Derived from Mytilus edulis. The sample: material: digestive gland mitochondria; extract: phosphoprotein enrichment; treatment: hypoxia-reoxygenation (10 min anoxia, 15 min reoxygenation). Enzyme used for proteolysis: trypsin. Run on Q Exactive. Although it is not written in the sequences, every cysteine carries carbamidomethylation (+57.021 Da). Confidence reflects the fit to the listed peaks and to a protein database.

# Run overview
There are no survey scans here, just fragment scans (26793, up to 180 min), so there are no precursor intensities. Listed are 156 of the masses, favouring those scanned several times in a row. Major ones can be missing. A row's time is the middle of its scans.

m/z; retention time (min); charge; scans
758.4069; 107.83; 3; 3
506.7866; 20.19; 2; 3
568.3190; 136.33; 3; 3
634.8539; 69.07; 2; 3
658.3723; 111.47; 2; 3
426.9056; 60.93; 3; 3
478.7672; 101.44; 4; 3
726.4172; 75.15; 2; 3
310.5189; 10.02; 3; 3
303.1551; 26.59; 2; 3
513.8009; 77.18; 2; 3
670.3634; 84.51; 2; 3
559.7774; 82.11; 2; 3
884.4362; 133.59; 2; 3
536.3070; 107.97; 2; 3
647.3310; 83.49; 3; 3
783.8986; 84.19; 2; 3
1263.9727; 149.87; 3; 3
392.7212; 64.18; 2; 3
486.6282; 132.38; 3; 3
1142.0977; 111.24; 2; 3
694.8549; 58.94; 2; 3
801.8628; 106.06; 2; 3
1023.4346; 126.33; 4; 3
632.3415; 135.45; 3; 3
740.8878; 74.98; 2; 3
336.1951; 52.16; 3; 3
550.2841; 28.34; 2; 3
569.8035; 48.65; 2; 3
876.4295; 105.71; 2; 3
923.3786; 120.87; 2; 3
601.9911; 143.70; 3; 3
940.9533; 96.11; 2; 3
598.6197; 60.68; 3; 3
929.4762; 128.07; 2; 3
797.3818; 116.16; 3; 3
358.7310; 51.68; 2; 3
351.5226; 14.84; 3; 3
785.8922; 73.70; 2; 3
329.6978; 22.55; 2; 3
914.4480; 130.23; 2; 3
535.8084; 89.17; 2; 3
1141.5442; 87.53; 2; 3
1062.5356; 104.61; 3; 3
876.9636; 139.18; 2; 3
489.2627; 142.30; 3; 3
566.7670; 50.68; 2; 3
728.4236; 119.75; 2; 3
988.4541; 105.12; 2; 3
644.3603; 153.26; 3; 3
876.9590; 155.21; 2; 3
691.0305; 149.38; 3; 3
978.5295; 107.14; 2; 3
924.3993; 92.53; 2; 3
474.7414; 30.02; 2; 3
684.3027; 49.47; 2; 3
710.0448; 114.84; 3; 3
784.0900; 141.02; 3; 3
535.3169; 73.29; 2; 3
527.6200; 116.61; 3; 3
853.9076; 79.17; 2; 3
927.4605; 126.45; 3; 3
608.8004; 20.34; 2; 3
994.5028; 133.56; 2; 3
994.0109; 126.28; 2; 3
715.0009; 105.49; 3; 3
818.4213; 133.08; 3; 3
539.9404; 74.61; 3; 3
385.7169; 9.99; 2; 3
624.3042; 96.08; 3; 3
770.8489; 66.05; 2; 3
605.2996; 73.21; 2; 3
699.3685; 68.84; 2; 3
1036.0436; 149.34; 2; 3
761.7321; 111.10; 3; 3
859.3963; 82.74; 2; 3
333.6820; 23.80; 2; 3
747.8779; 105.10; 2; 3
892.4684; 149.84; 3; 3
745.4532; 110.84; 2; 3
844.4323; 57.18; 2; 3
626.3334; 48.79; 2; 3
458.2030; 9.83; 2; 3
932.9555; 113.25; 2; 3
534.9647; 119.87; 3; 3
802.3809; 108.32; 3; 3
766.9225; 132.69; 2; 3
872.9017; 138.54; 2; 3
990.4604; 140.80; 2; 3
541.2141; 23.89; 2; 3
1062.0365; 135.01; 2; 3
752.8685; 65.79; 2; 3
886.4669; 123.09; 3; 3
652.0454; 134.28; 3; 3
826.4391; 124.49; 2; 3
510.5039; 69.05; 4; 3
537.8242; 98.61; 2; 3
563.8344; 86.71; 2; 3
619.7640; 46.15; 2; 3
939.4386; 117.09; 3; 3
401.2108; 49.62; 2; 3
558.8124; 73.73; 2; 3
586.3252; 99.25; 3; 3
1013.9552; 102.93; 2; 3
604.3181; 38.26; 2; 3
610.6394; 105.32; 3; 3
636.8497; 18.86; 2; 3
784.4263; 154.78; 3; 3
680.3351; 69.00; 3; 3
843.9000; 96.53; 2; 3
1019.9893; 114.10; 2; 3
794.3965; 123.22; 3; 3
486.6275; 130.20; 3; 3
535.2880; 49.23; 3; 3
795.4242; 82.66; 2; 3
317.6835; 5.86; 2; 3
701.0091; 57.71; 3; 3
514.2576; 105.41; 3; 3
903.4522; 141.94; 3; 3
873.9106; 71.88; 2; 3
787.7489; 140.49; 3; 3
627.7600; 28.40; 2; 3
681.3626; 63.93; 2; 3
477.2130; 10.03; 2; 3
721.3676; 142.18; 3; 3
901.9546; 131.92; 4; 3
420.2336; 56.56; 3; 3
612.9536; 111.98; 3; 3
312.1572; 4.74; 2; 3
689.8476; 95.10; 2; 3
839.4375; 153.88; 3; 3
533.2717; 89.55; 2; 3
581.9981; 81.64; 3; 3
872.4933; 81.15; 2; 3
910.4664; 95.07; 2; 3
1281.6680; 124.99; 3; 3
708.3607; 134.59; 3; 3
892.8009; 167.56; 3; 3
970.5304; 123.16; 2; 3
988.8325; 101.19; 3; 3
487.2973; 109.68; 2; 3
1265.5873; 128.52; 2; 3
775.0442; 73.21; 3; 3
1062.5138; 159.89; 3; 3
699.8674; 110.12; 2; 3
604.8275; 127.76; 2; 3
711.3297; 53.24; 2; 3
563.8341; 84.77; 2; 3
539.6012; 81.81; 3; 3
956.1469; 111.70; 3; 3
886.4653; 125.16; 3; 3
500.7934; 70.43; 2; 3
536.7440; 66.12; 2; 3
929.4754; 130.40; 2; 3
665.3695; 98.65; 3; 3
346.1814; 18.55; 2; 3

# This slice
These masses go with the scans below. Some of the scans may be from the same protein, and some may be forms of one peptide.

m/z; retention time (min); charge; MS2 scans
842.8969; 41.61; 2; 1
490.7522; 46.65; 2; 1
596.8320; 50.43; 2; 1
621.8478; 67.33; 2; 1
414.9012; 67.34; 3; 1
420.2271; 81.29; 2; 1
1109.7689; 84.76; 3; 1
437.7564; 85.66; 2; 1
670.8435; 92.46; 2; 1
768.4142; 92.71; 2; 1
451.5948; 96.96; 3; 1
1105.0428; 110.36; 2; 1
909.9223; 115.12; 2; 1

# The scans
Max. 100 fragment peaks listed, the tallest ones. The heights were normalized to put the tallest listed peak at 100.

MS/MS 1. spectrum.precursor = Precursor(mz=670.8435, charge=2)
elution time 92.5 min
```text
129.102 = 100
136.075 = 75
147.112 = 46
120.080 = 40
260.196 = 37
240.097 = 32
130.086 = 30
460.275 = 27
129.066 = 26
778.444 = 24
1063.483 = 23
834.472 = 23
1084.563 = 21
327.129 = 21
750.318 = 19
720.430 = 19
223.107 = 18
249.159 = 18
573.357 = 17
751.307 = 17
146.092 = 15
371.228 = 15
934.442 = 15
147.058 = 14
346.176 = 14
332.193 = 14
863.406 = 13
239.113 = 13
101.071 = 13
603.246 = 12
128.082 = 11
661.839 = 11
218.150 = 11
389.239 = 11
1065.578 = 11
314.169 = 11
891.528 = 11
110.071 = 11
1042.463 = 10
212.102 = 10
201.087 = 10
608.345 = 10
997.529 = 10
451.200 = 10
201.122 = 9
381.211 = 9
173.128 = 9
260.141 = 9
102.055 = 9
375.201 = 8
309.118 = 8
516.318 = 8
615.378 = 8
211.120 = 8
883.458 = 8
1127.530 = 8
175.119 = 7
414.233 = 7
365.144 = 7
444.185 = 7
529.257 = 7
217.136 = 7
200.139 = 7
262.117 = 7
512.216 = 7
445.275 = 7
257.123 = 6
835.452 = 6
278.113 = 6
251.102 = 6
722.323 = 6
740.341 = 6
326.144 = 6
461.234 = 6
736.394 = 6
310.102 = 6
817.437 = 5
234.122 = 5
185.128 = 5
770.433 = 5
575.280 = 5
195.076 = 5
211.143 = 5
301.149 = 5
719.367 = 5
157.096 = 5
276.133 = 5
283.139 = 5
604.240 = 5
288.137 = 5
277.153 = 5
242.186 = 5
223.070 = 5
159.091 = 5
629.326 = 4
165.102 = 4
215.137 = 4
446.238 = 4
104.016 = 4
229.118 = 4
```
Proposed peptide: QQSYNFLAEIK (confidence 0.99)
Assignments: 147.112 y1, 260.196 y2, 389.239 y3, 460.275 y4, 573.357 y5, 720.430 y6, 834.472 y7, 997.529 y8, 1084.563 y9, 257.123 b2, 129.102 y1-H2O, 130.086 y1-NH3, 242.186 y2-H2O, 371.228 y3-H2O, 817.437 y7-NH3, 239.113 b2-H2O, 240.097 b2-NH3, 326.144 b3-H2O, 327.129 b3-NH3, 603.246 b5-H2O, 604.240 b5-NH3, 750.318 b6-H2O, 751.307 b6-NH3, 863.406 b7-H2O, 934.442 b8-H2O, 1063.483 b9-H2O, 101.071 a1, 661.839 parent-H2O 2+, 185.128 int(LA), 201.087 int(AE), 223.107 int(SY-CO), 234.122 int(NF-CO), 251.102 int(SY), 262.117 int(NF), 278.113 int(YN), 314.169 int(LAE), 332.193 int(FLA), 365.144 int(SYN), 375.201 int(NFL), 446.238 int(NFLA), 512.216 int(SYNF), 102.055 imm(E), 120.080 imm(F), 136.075 imm(Y)

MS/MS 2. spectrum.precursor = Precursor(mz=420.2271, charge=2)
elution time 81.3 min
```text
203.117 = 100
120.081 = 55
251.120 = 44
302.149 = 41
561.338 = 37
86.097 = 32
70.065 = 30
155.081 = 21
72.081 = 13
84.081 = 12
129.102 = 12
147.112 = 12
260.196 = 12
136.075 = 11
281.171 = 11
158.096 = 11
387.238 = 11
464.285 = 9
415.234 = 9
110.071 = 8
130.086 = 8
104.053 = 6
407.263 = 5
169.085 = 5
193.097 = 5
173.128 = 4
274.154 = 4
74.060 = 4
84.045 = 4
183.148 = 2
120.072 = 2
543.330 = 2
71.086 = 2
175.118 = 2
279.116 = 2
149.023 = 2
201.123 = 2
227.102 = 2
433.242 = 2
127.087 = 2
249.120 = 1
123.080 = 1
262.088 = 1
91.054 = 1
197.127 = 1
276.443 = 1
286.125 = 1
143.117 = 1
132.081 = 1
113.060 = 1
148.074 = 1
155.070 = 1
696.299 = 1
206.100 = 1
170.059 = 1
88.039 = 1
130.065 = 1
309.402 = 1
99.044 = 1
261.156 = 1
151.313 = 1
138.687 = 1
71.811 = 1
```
Proposed peptide: FMPGFLK (confidence 0.99)
Assignments: 147.112 y1, 260.196 y2, 407.263 y3, 464.285 y4, 561.338 y5, 281.171 y5 2+, 279.116 b2, 129.102 y1-H2O, 130.086 y1-NH3, 251.120 a2, 127.087 int(PG-CO), 155.081 int(PG), 261.156 int(FL), 302.149 int(PGF), 415.234 int(PGFL), 70.065 imm(P), 84.081 imm(K-NH3), 86.097 imm(L/I), 104.053 imm(M), 120.081 imm(F)

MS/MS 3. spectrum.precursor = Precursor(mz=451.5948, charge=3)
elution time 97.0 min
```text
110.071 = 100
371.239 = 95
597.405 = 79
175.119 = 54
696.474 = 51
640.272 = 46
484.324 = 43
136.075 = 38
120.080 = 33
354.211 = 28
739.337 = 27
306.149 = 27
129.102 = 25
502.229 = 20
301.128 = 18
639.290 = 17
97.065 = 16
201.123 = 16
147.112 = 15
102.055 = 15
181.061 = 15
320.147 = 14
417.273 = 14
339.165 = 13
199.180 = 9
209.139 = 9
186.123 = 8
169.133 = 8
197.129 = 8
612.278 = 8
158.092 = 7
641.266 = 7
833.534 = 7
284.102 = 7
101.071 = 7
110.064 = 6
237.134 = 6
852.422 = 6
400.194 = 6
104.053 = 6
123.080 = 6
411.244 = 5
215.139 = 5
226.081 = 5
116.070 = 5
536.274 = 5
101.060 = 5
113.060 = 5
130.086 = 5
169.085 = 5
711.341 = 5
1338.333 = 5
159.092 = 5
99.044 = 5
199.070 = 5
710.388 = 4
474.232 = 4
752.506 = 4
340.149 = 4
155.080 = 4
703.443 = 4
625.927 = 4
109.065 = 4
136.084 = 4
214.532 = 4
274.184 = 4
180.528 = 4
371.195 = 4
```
Proposed peptide: QDIYHVLLPVR (confidence 0.99)
Assignments: 175.119 y1, 274.184 y2, 371.239 y3, 186.123 y3 2+, 484.324 y4, 597.405 y5, 696.474 y6, 833.534 y7, 417.273 y7 2+, 158.092 y1-NH3, 354.211 y3-NH3, 226.081 b2-H2O, 339.165 b3-H2O, 340.149 b3-NH3, 502.229 b4-H2O, 639.290 b5-H2O, 640.272 b5-NH3, 320.147 b5-H2O 2+, 739.337 b6-NH3, 852.422 b7-NH3, 101.071 a1, 169.133 int(PV-CO), 197.129 int(PV), 209.139 int(HV-CO), 237.134 int(HV), 301.128 int(YH), 400.194 int(YHV), 110.071 imm(H), 136.075 imm(Y)

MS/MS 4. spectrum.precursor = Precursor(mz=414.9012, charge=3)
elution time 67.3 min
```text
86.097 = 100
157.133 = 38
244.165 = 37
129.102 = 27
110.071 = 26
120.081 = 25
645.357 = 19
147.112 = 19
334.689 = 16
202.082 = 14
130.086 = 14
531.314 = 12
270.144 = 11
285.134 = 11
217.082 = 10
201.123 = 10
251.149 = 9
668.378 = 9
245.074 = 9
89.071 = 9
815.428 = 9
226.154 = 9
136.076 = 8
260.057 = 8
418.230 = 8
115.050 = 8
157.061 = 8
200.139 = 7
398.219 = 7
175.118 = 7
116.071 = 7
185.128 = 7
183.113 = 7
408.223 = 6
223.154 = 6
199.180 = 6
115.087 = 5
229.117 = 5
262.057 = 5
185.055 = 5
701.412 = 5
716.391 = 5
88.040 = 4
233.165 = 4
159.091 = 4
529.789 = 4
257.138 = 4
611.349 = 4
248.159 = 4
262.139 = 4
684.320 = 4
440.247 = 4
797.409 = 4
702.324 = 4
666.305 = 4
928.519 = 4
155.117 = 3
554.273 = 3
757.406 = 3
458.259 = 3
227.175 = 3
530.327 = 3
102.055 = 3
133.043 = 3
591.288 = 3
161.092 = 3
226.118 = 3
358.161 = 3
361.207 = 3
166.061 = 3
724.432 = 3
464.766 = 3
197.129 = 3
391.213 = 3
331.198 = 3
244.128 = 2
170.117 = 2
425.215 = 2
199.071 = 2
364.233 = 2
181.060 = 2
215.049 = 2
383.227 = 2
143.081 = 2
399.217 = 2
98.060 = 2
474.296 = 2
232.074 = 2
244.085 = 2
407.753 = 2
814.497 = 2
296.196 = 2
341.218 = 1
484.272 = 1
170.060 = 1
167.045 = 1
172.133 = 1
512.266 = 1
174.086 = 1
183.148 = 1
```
Proposed peptide: SNILFHLSSPK (confidence 0.99)
Assignments: 147.112 y1, 244.165 y2, 331.198 y3, 418.230 y4, 531.314 y5, 668.378 y6, 334.689 y6 2+, 815.428 y7, 408.223 y7 2+, 928.519 y8, 464.766 y8 2+, 202.082 b2, 129.102 y1-H2O, 130.086 y1-NH3, 226.154 y2-H2O, 399.217 y7-H2O 2+, 185.055 b2-NH3, 174.086 a2, 183.113 int(LS-H2O), 199.180 int(IL-CO), 201.123 int(LS), 223.154 int(HL-CO), 227.175 int(IL), 251.149 int(HL), 257.138 int(FH-CO), 285.134 int(FH), 341.218 int(NIL), 398.219 int(LFH), 425.215 int(HLSS), 86.097 imm(L/I), 110.071 imm(H), 120.081 imm(F)

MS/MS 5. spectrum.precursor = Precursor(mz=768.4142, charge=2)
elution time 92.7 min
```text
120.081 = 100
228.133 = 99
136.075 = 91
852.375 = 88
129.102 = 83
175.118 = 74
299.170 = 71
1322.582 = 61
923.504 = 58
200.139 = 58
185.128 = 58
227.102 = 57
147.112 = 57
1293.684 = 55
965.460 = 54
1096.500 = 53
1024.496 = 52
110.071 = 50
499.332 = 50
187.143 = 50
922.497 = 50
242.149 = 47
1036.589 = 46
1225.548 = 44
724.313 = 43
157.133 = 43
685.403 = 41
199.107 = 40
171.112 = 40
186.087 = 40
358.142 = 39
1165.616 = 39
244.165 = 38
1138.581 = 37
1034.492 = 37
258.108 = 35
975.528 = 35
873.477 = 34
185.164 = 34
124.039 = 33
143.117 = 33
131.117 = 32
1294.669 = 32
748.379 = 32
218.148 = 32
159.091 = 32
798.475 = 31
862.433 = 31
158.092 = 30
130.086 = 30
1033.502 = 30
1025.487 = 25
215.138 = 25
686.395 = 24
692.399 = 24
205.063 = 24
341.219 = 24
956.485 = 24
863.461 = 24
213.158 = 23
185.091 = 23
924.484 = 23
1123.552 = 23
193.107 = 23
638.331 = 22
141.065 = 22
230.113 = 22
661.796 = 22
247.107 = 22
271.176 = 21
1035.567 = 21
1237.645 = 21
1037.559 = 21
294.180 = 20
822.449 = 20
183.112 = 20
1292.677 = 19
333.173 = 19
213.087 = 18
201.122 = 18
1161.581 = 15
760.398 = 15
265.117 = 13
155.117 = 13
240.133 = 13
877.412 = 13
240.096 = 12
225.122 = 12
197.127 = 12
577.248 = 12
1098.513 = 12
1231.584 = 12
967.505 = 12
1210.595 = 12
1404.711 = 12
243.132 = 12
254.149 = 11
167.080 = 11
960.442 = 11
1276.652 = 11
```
Proposed peptide: NALVYLNNYNLPK (confidence 0.99)
Assignments: 147.112 y1, 244.165 y2, 862.433 y7, 975.528 y8, 1138.581 y9, 1237.645 y10, 186.087 b2, 299.170 b3, 1292.677 b11, 129.102 y1-H2O, 130.086 y1-NH3, 1161.581 b10-H2O, 158.092 a2, 271.176 a3, 136.075 imm(Y)

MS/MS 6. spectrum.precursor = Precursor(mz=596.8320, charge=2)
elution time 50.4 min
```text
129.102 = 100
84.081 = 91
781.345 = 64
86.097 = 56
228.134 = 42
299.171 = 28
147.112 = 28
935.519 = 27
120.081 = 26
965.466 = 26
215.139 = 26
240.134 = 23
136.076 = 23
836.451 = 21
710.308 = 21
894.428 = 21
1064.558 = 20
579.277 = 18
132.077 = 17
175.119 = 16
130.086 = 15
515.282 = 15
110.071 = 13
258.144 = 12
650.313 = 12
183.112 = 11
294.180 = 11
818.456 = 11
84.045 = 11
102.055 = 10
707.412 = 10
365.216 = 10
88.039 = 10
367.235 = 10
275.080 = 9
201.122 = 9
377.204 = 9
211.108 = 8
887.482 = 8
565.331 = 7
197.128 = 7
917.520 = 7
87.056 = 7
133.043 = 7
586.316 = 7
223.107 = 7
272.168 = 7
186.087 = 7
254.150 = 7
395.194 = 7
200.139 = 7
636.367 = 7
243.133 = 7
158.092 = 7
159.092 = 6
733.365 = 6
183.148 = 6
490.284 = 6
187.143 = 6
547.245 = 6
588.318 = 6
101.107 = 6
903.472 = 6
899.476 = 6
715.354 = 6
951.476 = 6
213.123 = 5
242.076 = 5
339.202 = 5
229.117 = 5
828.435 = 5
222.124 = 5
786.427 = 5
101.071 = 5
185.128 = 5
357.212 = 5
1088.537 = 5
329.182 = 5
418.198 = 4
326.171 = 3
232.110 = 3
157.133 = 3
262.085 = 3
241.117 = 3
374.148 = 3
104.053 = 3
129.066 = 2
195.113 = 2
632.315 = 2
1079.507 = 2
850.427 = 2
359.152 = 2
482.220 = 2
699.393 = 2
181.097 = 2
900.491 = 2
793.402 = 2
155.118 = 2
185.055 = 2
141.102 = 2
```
Proposed peptide: KEVEAASLAFK (confidence 0.99)
Assignments: 147.112 y1, 294.180 y2, 365.216 y3, 565.331 y5, 636.367 y6, 707.412 y7, 836.451 y8, 935.519 y9, 1064.558 y10, 258.144 b2, 357.212 b3, 715.354 b7, 828.435 b8, 899.476 b9, 129.102 y1-H2O, 130.086 y1-NH3, 240.134 b2-H2O, 241.117 b2-NH3, 339.202 b3-H2O, 101.107 a1, 588.318 parent-NH3 2+, 359.152 int(EAAS), 84.045 imm(E-H2O), 84.081 imm(K-NH3), 86.097 imm(L/I), 102.055 imm(E), 120.081 imm(F)
Likely interfering peptide: EITSLAPSTM(ox)K, charge 2, m/z 597.31; its peaks: 243.133 b2, 395.194 y3, 579.277 y5, 650.313 y6, 850.427 y8, 951.476 y9

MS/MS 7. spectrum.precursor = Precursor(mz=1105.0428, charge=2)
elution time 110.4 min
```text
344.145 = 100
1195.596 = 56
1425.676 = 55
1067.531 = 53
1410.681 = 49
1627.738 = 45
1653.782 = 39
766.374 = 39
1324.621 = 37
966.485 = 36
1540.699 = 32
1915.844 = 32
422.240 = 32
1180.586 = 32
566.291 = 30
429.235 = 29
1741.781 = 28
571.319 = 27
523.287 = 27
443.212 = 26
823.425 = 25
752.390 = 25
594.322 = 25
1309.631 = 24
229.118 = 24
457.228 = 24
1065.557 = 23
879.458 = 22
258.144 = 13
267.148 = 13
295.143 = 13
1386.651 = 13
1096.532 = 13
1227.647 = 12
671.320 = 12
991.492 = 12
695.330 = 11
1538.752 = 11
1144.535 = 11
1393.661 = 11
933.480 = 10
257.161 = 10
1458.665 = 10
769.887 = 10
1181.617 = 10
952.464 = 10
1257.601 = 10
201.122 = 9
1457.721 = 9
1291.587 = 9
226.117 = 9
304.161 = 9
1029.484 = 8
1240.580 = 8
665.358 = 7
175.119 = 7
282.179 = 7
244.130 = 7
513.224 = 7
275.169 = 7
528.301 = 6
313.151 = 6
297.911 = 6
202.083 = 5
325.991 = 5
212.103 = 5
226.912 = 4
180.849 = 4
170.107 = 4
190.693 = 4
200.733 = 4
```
Proposed peptide: LDDLVDKTEDLEASAATFQK (confidence 0.99)
Assignments: 275.169 y2, 422.240 y3, 523.287 y4, 594.322 y5, 665.358 y6, 752.390 y7, 823.425 y8, 952.464 y9, 1065.557 y10, 1180.586 y11, 1309.631 y12, 1410.681 y13, 1538.752 y14, 769.887 y14 2+, 1653.782 y15, 933.480 y17 2+, 229.118 b2, 344.145 b3, 457.228 b4, 671.320 b6, 1144.535 b10, 1257.601 b11, 1386.651 b12, 1457.721 b13, 257.161 y2-H2O, 258.144 y2-NH3, 1393.661 y13-NH3, 1240.580 b11-NH3, 201.122 a2, 429.235 a4, 1096.532 parent-NH3 2+, 244.130 int(DK), 443.212 int(DDLV)

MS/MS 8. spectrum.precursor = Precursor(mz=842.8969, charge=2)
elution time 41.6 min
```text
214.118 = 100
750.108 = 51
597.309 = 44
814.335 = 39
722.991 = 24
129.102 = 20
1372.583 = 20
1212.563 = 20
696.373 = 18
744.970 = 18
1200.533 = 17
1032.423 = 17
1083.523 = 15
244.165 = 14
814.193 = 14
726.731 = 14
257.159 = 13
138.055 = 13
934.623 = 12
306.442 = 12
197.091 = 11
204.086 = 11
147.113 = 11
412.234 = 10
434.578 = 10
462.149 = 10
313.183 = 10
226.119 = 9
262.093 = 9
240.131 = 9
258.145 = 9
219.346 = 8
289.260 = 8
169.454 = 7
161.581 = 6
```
Proposed peptide: VNVCENCLVANHQK (confidence 0.99)
Assignments: 147.113 y1, 412.234 y3, 597.309 y5, 696.373 y6, 1083.523 y9, 1212.563 y10, 1372.583 y11, 214.118 b2, 313.183 b3, 129.102 y1-H2O, 257.159 y2-H2O, 258.145 y2-NH3, 197.091 b2-NH3

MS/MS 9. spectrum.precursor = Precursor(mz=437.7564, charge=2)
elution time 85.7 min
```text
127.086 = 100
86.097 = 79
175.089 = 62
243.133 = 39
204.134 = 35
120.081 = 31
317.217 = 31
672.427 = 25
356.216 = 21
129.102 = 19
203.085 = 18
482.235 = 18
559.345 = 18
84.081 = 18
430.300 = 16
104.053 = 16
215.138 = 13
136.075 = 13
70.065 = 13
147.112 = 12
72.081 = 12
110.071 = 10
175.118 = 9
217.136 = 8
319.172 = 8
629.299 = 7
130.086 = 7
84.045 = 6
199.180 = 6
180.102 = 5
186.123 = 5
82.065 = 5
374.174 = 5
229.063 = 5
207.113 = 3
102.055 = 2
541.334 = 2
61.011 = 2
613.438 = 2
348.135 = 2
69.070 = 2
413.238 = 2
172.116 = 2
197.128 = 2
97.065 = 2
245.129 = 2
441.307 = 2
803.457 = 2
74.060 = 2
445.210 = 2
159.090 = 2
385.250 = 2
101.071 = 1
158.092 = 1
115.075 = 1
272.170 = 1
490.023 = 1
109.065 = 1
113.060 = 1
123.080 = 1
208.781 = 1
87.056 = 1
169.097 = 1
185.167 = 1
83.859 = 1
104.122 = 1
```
Proposed peptide: AMLEILGK (confidence 0.99)
Assignments: 147.112 y1, 204.134 y2, 317.217 y3, 430.300 y4, 559.345 y5, 672.427 y6, 203.085 b2, 445.210 b4, 129.102 y1-H2O, 130.086 y1-NH3, 186.123 y2-H2O, 541.334 y5-H2O, 175.089 a2, 215.138 int(LE-CO), 217.136 int(ML-CO), 243.133 int(LE), 245.129 int(ML), 356.216 int(LEI), 374.174 int(MLE), 413.238 int(EILG), 84.045 imm(E-H2O), 84.081 imm(K-NH3), 86.097 imm(L/I), 102.055 imm(E), 104.053 imm(M)

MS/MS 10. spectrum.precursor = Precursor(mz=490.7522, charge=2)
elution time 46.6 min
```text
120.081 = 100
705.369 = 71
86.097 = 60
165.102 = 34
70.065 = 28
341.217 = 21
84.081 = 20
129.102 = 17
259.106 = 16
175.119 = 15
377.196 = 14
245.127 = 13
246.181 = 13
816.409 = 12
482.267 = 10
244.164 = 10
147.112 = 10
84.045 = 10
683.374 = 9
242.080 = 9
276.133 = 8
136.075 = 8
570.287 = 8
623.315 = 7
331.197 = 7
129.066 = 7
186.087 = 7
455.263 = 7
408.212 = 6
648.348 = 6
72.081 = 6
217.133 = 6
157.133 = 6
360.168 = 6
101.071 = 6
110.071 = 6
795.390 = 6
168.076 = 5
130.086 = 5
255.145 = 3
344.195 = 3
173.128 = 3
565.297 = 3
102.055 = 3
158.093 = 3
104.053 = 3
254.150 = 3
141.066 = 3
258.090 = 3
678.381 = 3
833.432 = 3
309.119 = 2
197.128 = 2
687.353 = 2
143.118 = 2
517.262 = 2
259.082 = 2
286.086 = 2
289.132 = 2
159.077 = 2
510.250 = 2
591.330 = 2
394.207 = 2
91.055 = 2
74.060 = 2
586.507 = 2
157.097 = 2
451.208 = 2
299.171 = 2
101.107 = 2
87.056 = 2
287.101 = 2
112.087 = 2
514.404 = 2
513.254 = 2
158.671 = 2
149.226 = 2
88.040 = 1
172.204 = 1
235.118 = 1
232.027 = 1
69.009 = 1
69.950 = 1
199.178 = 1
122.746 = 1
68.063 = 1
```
Proposed peptide: FQGGTIAMR (confidence 0.99)
Assignments: 175.119 y1, 377.196 y3, 591.330 y5, 648.348 y6, 705.369 y7, 833.432 y8, 276.133 b2, 158.093 y1-NH3, 289.132 y2-NH3, 360.168 y3-NH3, 687.353 y7-H2O, 816.409 y8-NH3, 408.212 y8-H2O 2+, 259.106 b2-NH3, 141.066 int(GT-H2O), 159.077 int(GT), 74.060 imm(T), 84.045 imm(Q-NH3), 86.097 imm(L/I), 101.071 imm(Q), 104.053 imm(M), 112.087 imm(R-NH3), 120.081 imm(F)
Likely interfering peptide: QGILDNPPK, charge 2, m/z 491.27; its peaks: 147.112 y1, 186.087 b2, 244.164 y2, 299.171 b3, 341.217 y3, 455.263 y4, 570.287 y5, 683.374 y6

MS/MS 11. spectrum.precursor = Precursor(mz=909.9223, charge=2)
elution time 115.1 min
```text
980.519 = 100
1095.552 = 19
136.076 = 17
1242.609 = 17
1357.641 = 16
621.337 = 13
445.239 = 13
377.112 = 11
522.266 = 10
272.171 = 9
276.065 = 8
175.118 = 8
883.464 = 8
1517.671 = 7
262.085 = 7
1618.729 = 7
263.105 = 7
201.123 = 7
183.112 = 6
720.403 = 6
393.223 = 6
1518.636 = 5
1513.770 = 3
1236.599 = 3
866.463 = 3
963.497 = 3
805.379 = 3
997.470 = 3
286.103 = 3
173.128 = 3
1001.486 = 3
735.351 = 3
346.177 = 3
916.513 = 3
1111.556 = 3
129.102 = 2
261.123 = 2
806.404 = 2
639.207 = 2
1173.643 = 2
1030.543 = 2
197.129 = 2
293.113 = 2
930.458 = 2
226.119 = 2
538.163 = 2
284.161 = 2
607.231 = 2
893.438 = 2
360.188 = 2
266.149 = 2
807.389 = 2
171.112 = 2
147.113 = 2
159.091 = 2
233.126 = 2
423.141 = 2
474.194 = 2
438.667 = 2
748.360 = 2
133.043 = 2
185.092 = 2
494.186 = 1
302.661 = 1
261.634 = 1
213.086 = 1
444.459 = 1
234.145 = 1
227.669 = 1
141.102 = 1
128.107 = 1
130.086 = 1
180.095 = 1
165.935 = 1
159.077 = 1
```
Proposed peptide: VTTCDFDPYVVEFAR (confidence 0.99)
Assignments: 175.118 y1, 393.223 y3, 522.266 y4, 621.337 y5, 720.403 y6, 883.464 y7, 980.519 y8, 1095.552 y9, 1242.609 y10, 1357.641 y11, 1517.671 y12, 1618.729 y13, 201.123 b2, 963.497 y8-NH3, 183.112 b2-H2O, 284.161 b3-H2O, 173.128 a2, 185.092 int(DP-CO), 213.086 int(DP), 233.126 int(PY-CO), 261.123 int(PY), 262.085 int(TC), 276.065 int(CD), 360.188 int(PYV), 377.112 int(TCD), 538.163 int(CDFD), 133.043 imm(C(cam)), 136.076 imm(Y)

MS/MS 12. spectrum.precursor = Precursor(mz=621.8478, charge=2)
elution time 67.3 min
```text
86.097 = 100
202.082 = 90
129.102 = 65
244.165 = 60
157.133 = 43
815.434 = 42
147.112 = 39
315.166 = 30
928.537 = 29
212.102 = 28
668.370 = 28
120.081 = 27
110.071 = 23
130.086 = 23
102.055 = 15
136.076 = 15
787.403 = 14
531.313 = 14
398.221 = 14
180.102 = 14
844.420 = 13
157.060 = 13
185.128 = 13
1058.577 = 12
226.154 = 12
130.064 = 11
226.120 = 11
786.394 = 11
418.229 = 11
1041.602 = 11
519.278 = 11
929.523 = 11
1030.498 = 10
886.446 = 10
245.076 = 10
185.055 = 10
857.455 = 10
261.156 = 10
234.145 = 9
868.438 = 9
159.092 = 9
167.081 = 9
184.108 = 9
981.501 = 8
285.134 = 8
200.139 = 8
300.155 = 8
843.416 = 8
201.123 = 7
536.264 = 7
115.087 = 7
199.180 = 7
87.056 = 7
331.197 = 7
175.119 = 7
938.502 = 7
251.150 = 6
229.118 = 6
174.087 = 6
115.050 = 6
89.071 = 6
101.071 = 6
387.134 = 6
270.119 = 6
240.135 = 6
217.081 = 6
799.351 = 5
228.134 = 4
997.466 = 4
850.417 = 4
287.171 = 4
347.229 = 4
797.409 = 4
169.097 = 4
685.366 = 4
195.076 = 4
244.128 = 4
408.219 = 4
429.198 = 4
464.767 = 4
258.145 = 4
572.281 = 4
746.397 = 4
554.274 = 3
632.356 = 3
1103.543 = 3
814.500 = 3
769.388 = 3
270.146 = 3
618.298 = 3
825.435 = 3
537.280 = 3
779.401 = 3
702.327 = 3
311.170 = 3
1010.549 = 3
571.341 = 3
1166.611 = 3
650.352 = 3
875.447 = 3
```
The same neutral mass as scan 4, in a different charge state and at about the same time. The peaks in common include scan 4's y2, y3, y4, y5, y6, y7, y7 2+ and y8 2+.
Proposed peptide: SNILFHLSSPK (confidence 0.99)
Assignments: 147.112 y1, 244.165 y2, 331.197 y3, 418.229 y4, 531.313 y5, 668.370 y6, 815.434 y7, 408.219 y7 2+, 464.767 y8 2+, 1041.602 y9, 202.082 b2, 315.166 b3, 129.102 y1-H2O, 130.086 y1-NH3, 226.154 y2-H2O, 185.055 b2-NH3, 174.087 a2, 287.171 a3, 200.139 int(NI-CO), 201.123 int(LS), 228.134 int(NI), 251.150 int(HL), 285.134 int(FH), 398.221 int(LFH), 86.097 imm(L/I), 87.056 imm(N), 110.071 imm(H), 120.081 imm(F)

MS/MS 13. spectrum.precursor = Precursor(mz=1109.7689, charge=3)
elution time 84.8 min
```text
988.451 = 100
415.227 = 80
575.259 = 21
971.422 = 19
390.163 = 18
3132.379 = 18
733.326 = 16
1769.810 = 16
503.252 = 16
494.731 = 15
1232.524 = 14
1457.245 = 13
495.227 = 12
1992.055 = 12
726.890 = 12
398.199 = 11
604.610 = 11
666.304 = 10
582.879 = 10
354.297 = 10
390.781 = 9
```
Proposed peptide: IPYEYVNDDYCDCNDGTDEPGTSACPNGK as its M+1 isotope (confidence 0.85)
Assignments: 415.227 y4, 575.259 y5, 733.326 y7, 988.451 y10, 494.731 y10 2+, 1232.524 y12, 503.252 b4, 666.304 b5, 398.199 y4-NH3, 971.422 y10-NH3, 390.163 int(PYE)

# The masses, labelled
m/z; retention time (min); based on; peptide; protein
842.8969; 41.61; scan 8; VNVCENCLVANHQK; Zinc finger protein-like 1,Zinc finger protein-like 1 homolog (A0A8S3UBA1)
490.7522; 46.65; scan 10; FQGGTIAMR; Vesicle-associated membrane protein 7 (A0A8S3PT60)
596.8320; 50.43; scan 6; KEVEAASLAFK; Glucosidase 2 subunit beta (A0A8S3SXE6)
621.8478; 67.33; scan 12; SNILFHLSSPK; MTOR-associated protein MEAK7 (A0A8S3QRC8)
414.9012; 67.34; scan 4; SNILFHLSSPK; MTOR-associated protein MEAK7 (A0A8S3QRC8)
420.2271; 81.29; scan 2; FMPGFLK; Inorganic pyrophosphatase (A0A8S3TC42)
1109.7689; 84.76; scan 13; IPYEYVNDDYCDCNDGTDEPGTSACPNGK as its M+1 isotope; Glucosidase 2 subunit beta (A0A8S3SXE6)
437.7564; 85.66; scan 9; AMLEILGK; MTOR-associated protein MEAK7 (A0A8S3QRC8)
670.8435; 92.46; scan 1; QQSYNFLAEIK; Vesicle-associated membrane protein 7 (A0A8S3PT60)
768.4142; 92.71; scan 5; NALVYLNNYNLPK; MTOR-associated protein MEAK7 (A0A8S3QRC8)
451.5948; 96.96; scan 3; QDIYHVLLPVR; E2.1.1.104 (A0A8S3UTP6)
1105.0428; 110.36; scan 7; LDDLVDKTEDLEASAATFQK; Vesicle-associated membrane protein 7 (A0A8S3PT60)
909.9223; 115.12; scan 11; VTTCDFDPYVVEFAR; E2.1.1.104 (A0A8S3UTP6)

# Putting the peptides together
- Scans 1, 7 and 10: 3 peptides of Vesicle-associated membrane protein 7 (MEDL_2442, A0A8S3PT60). These scans cover residues 43-53, 56-64 and 122-141 of its 203 residues.
- Scans 3 and 11: 2 peptides of E2.1.1.104 (MEDL_60629, A0A8S3UTP6). These scans cover residues 46-60 and 158-168 of its 182 residues.
- Scans 4, 5, 9 and 12: 3 peptides of MTOR-associated protein MEAK7 (MEDL_14192, A0A8S3QRC8). These scans cover residues 84-94, 233-245 and 425-432 of its 463 residues.
- Scans 6 and 13: 2 peptides of Glucosidase 2 subunit beta (MEDL_37522, A0A8S3SXE6). These scans cover residues 55-83 and 192-202 of its 533 residues.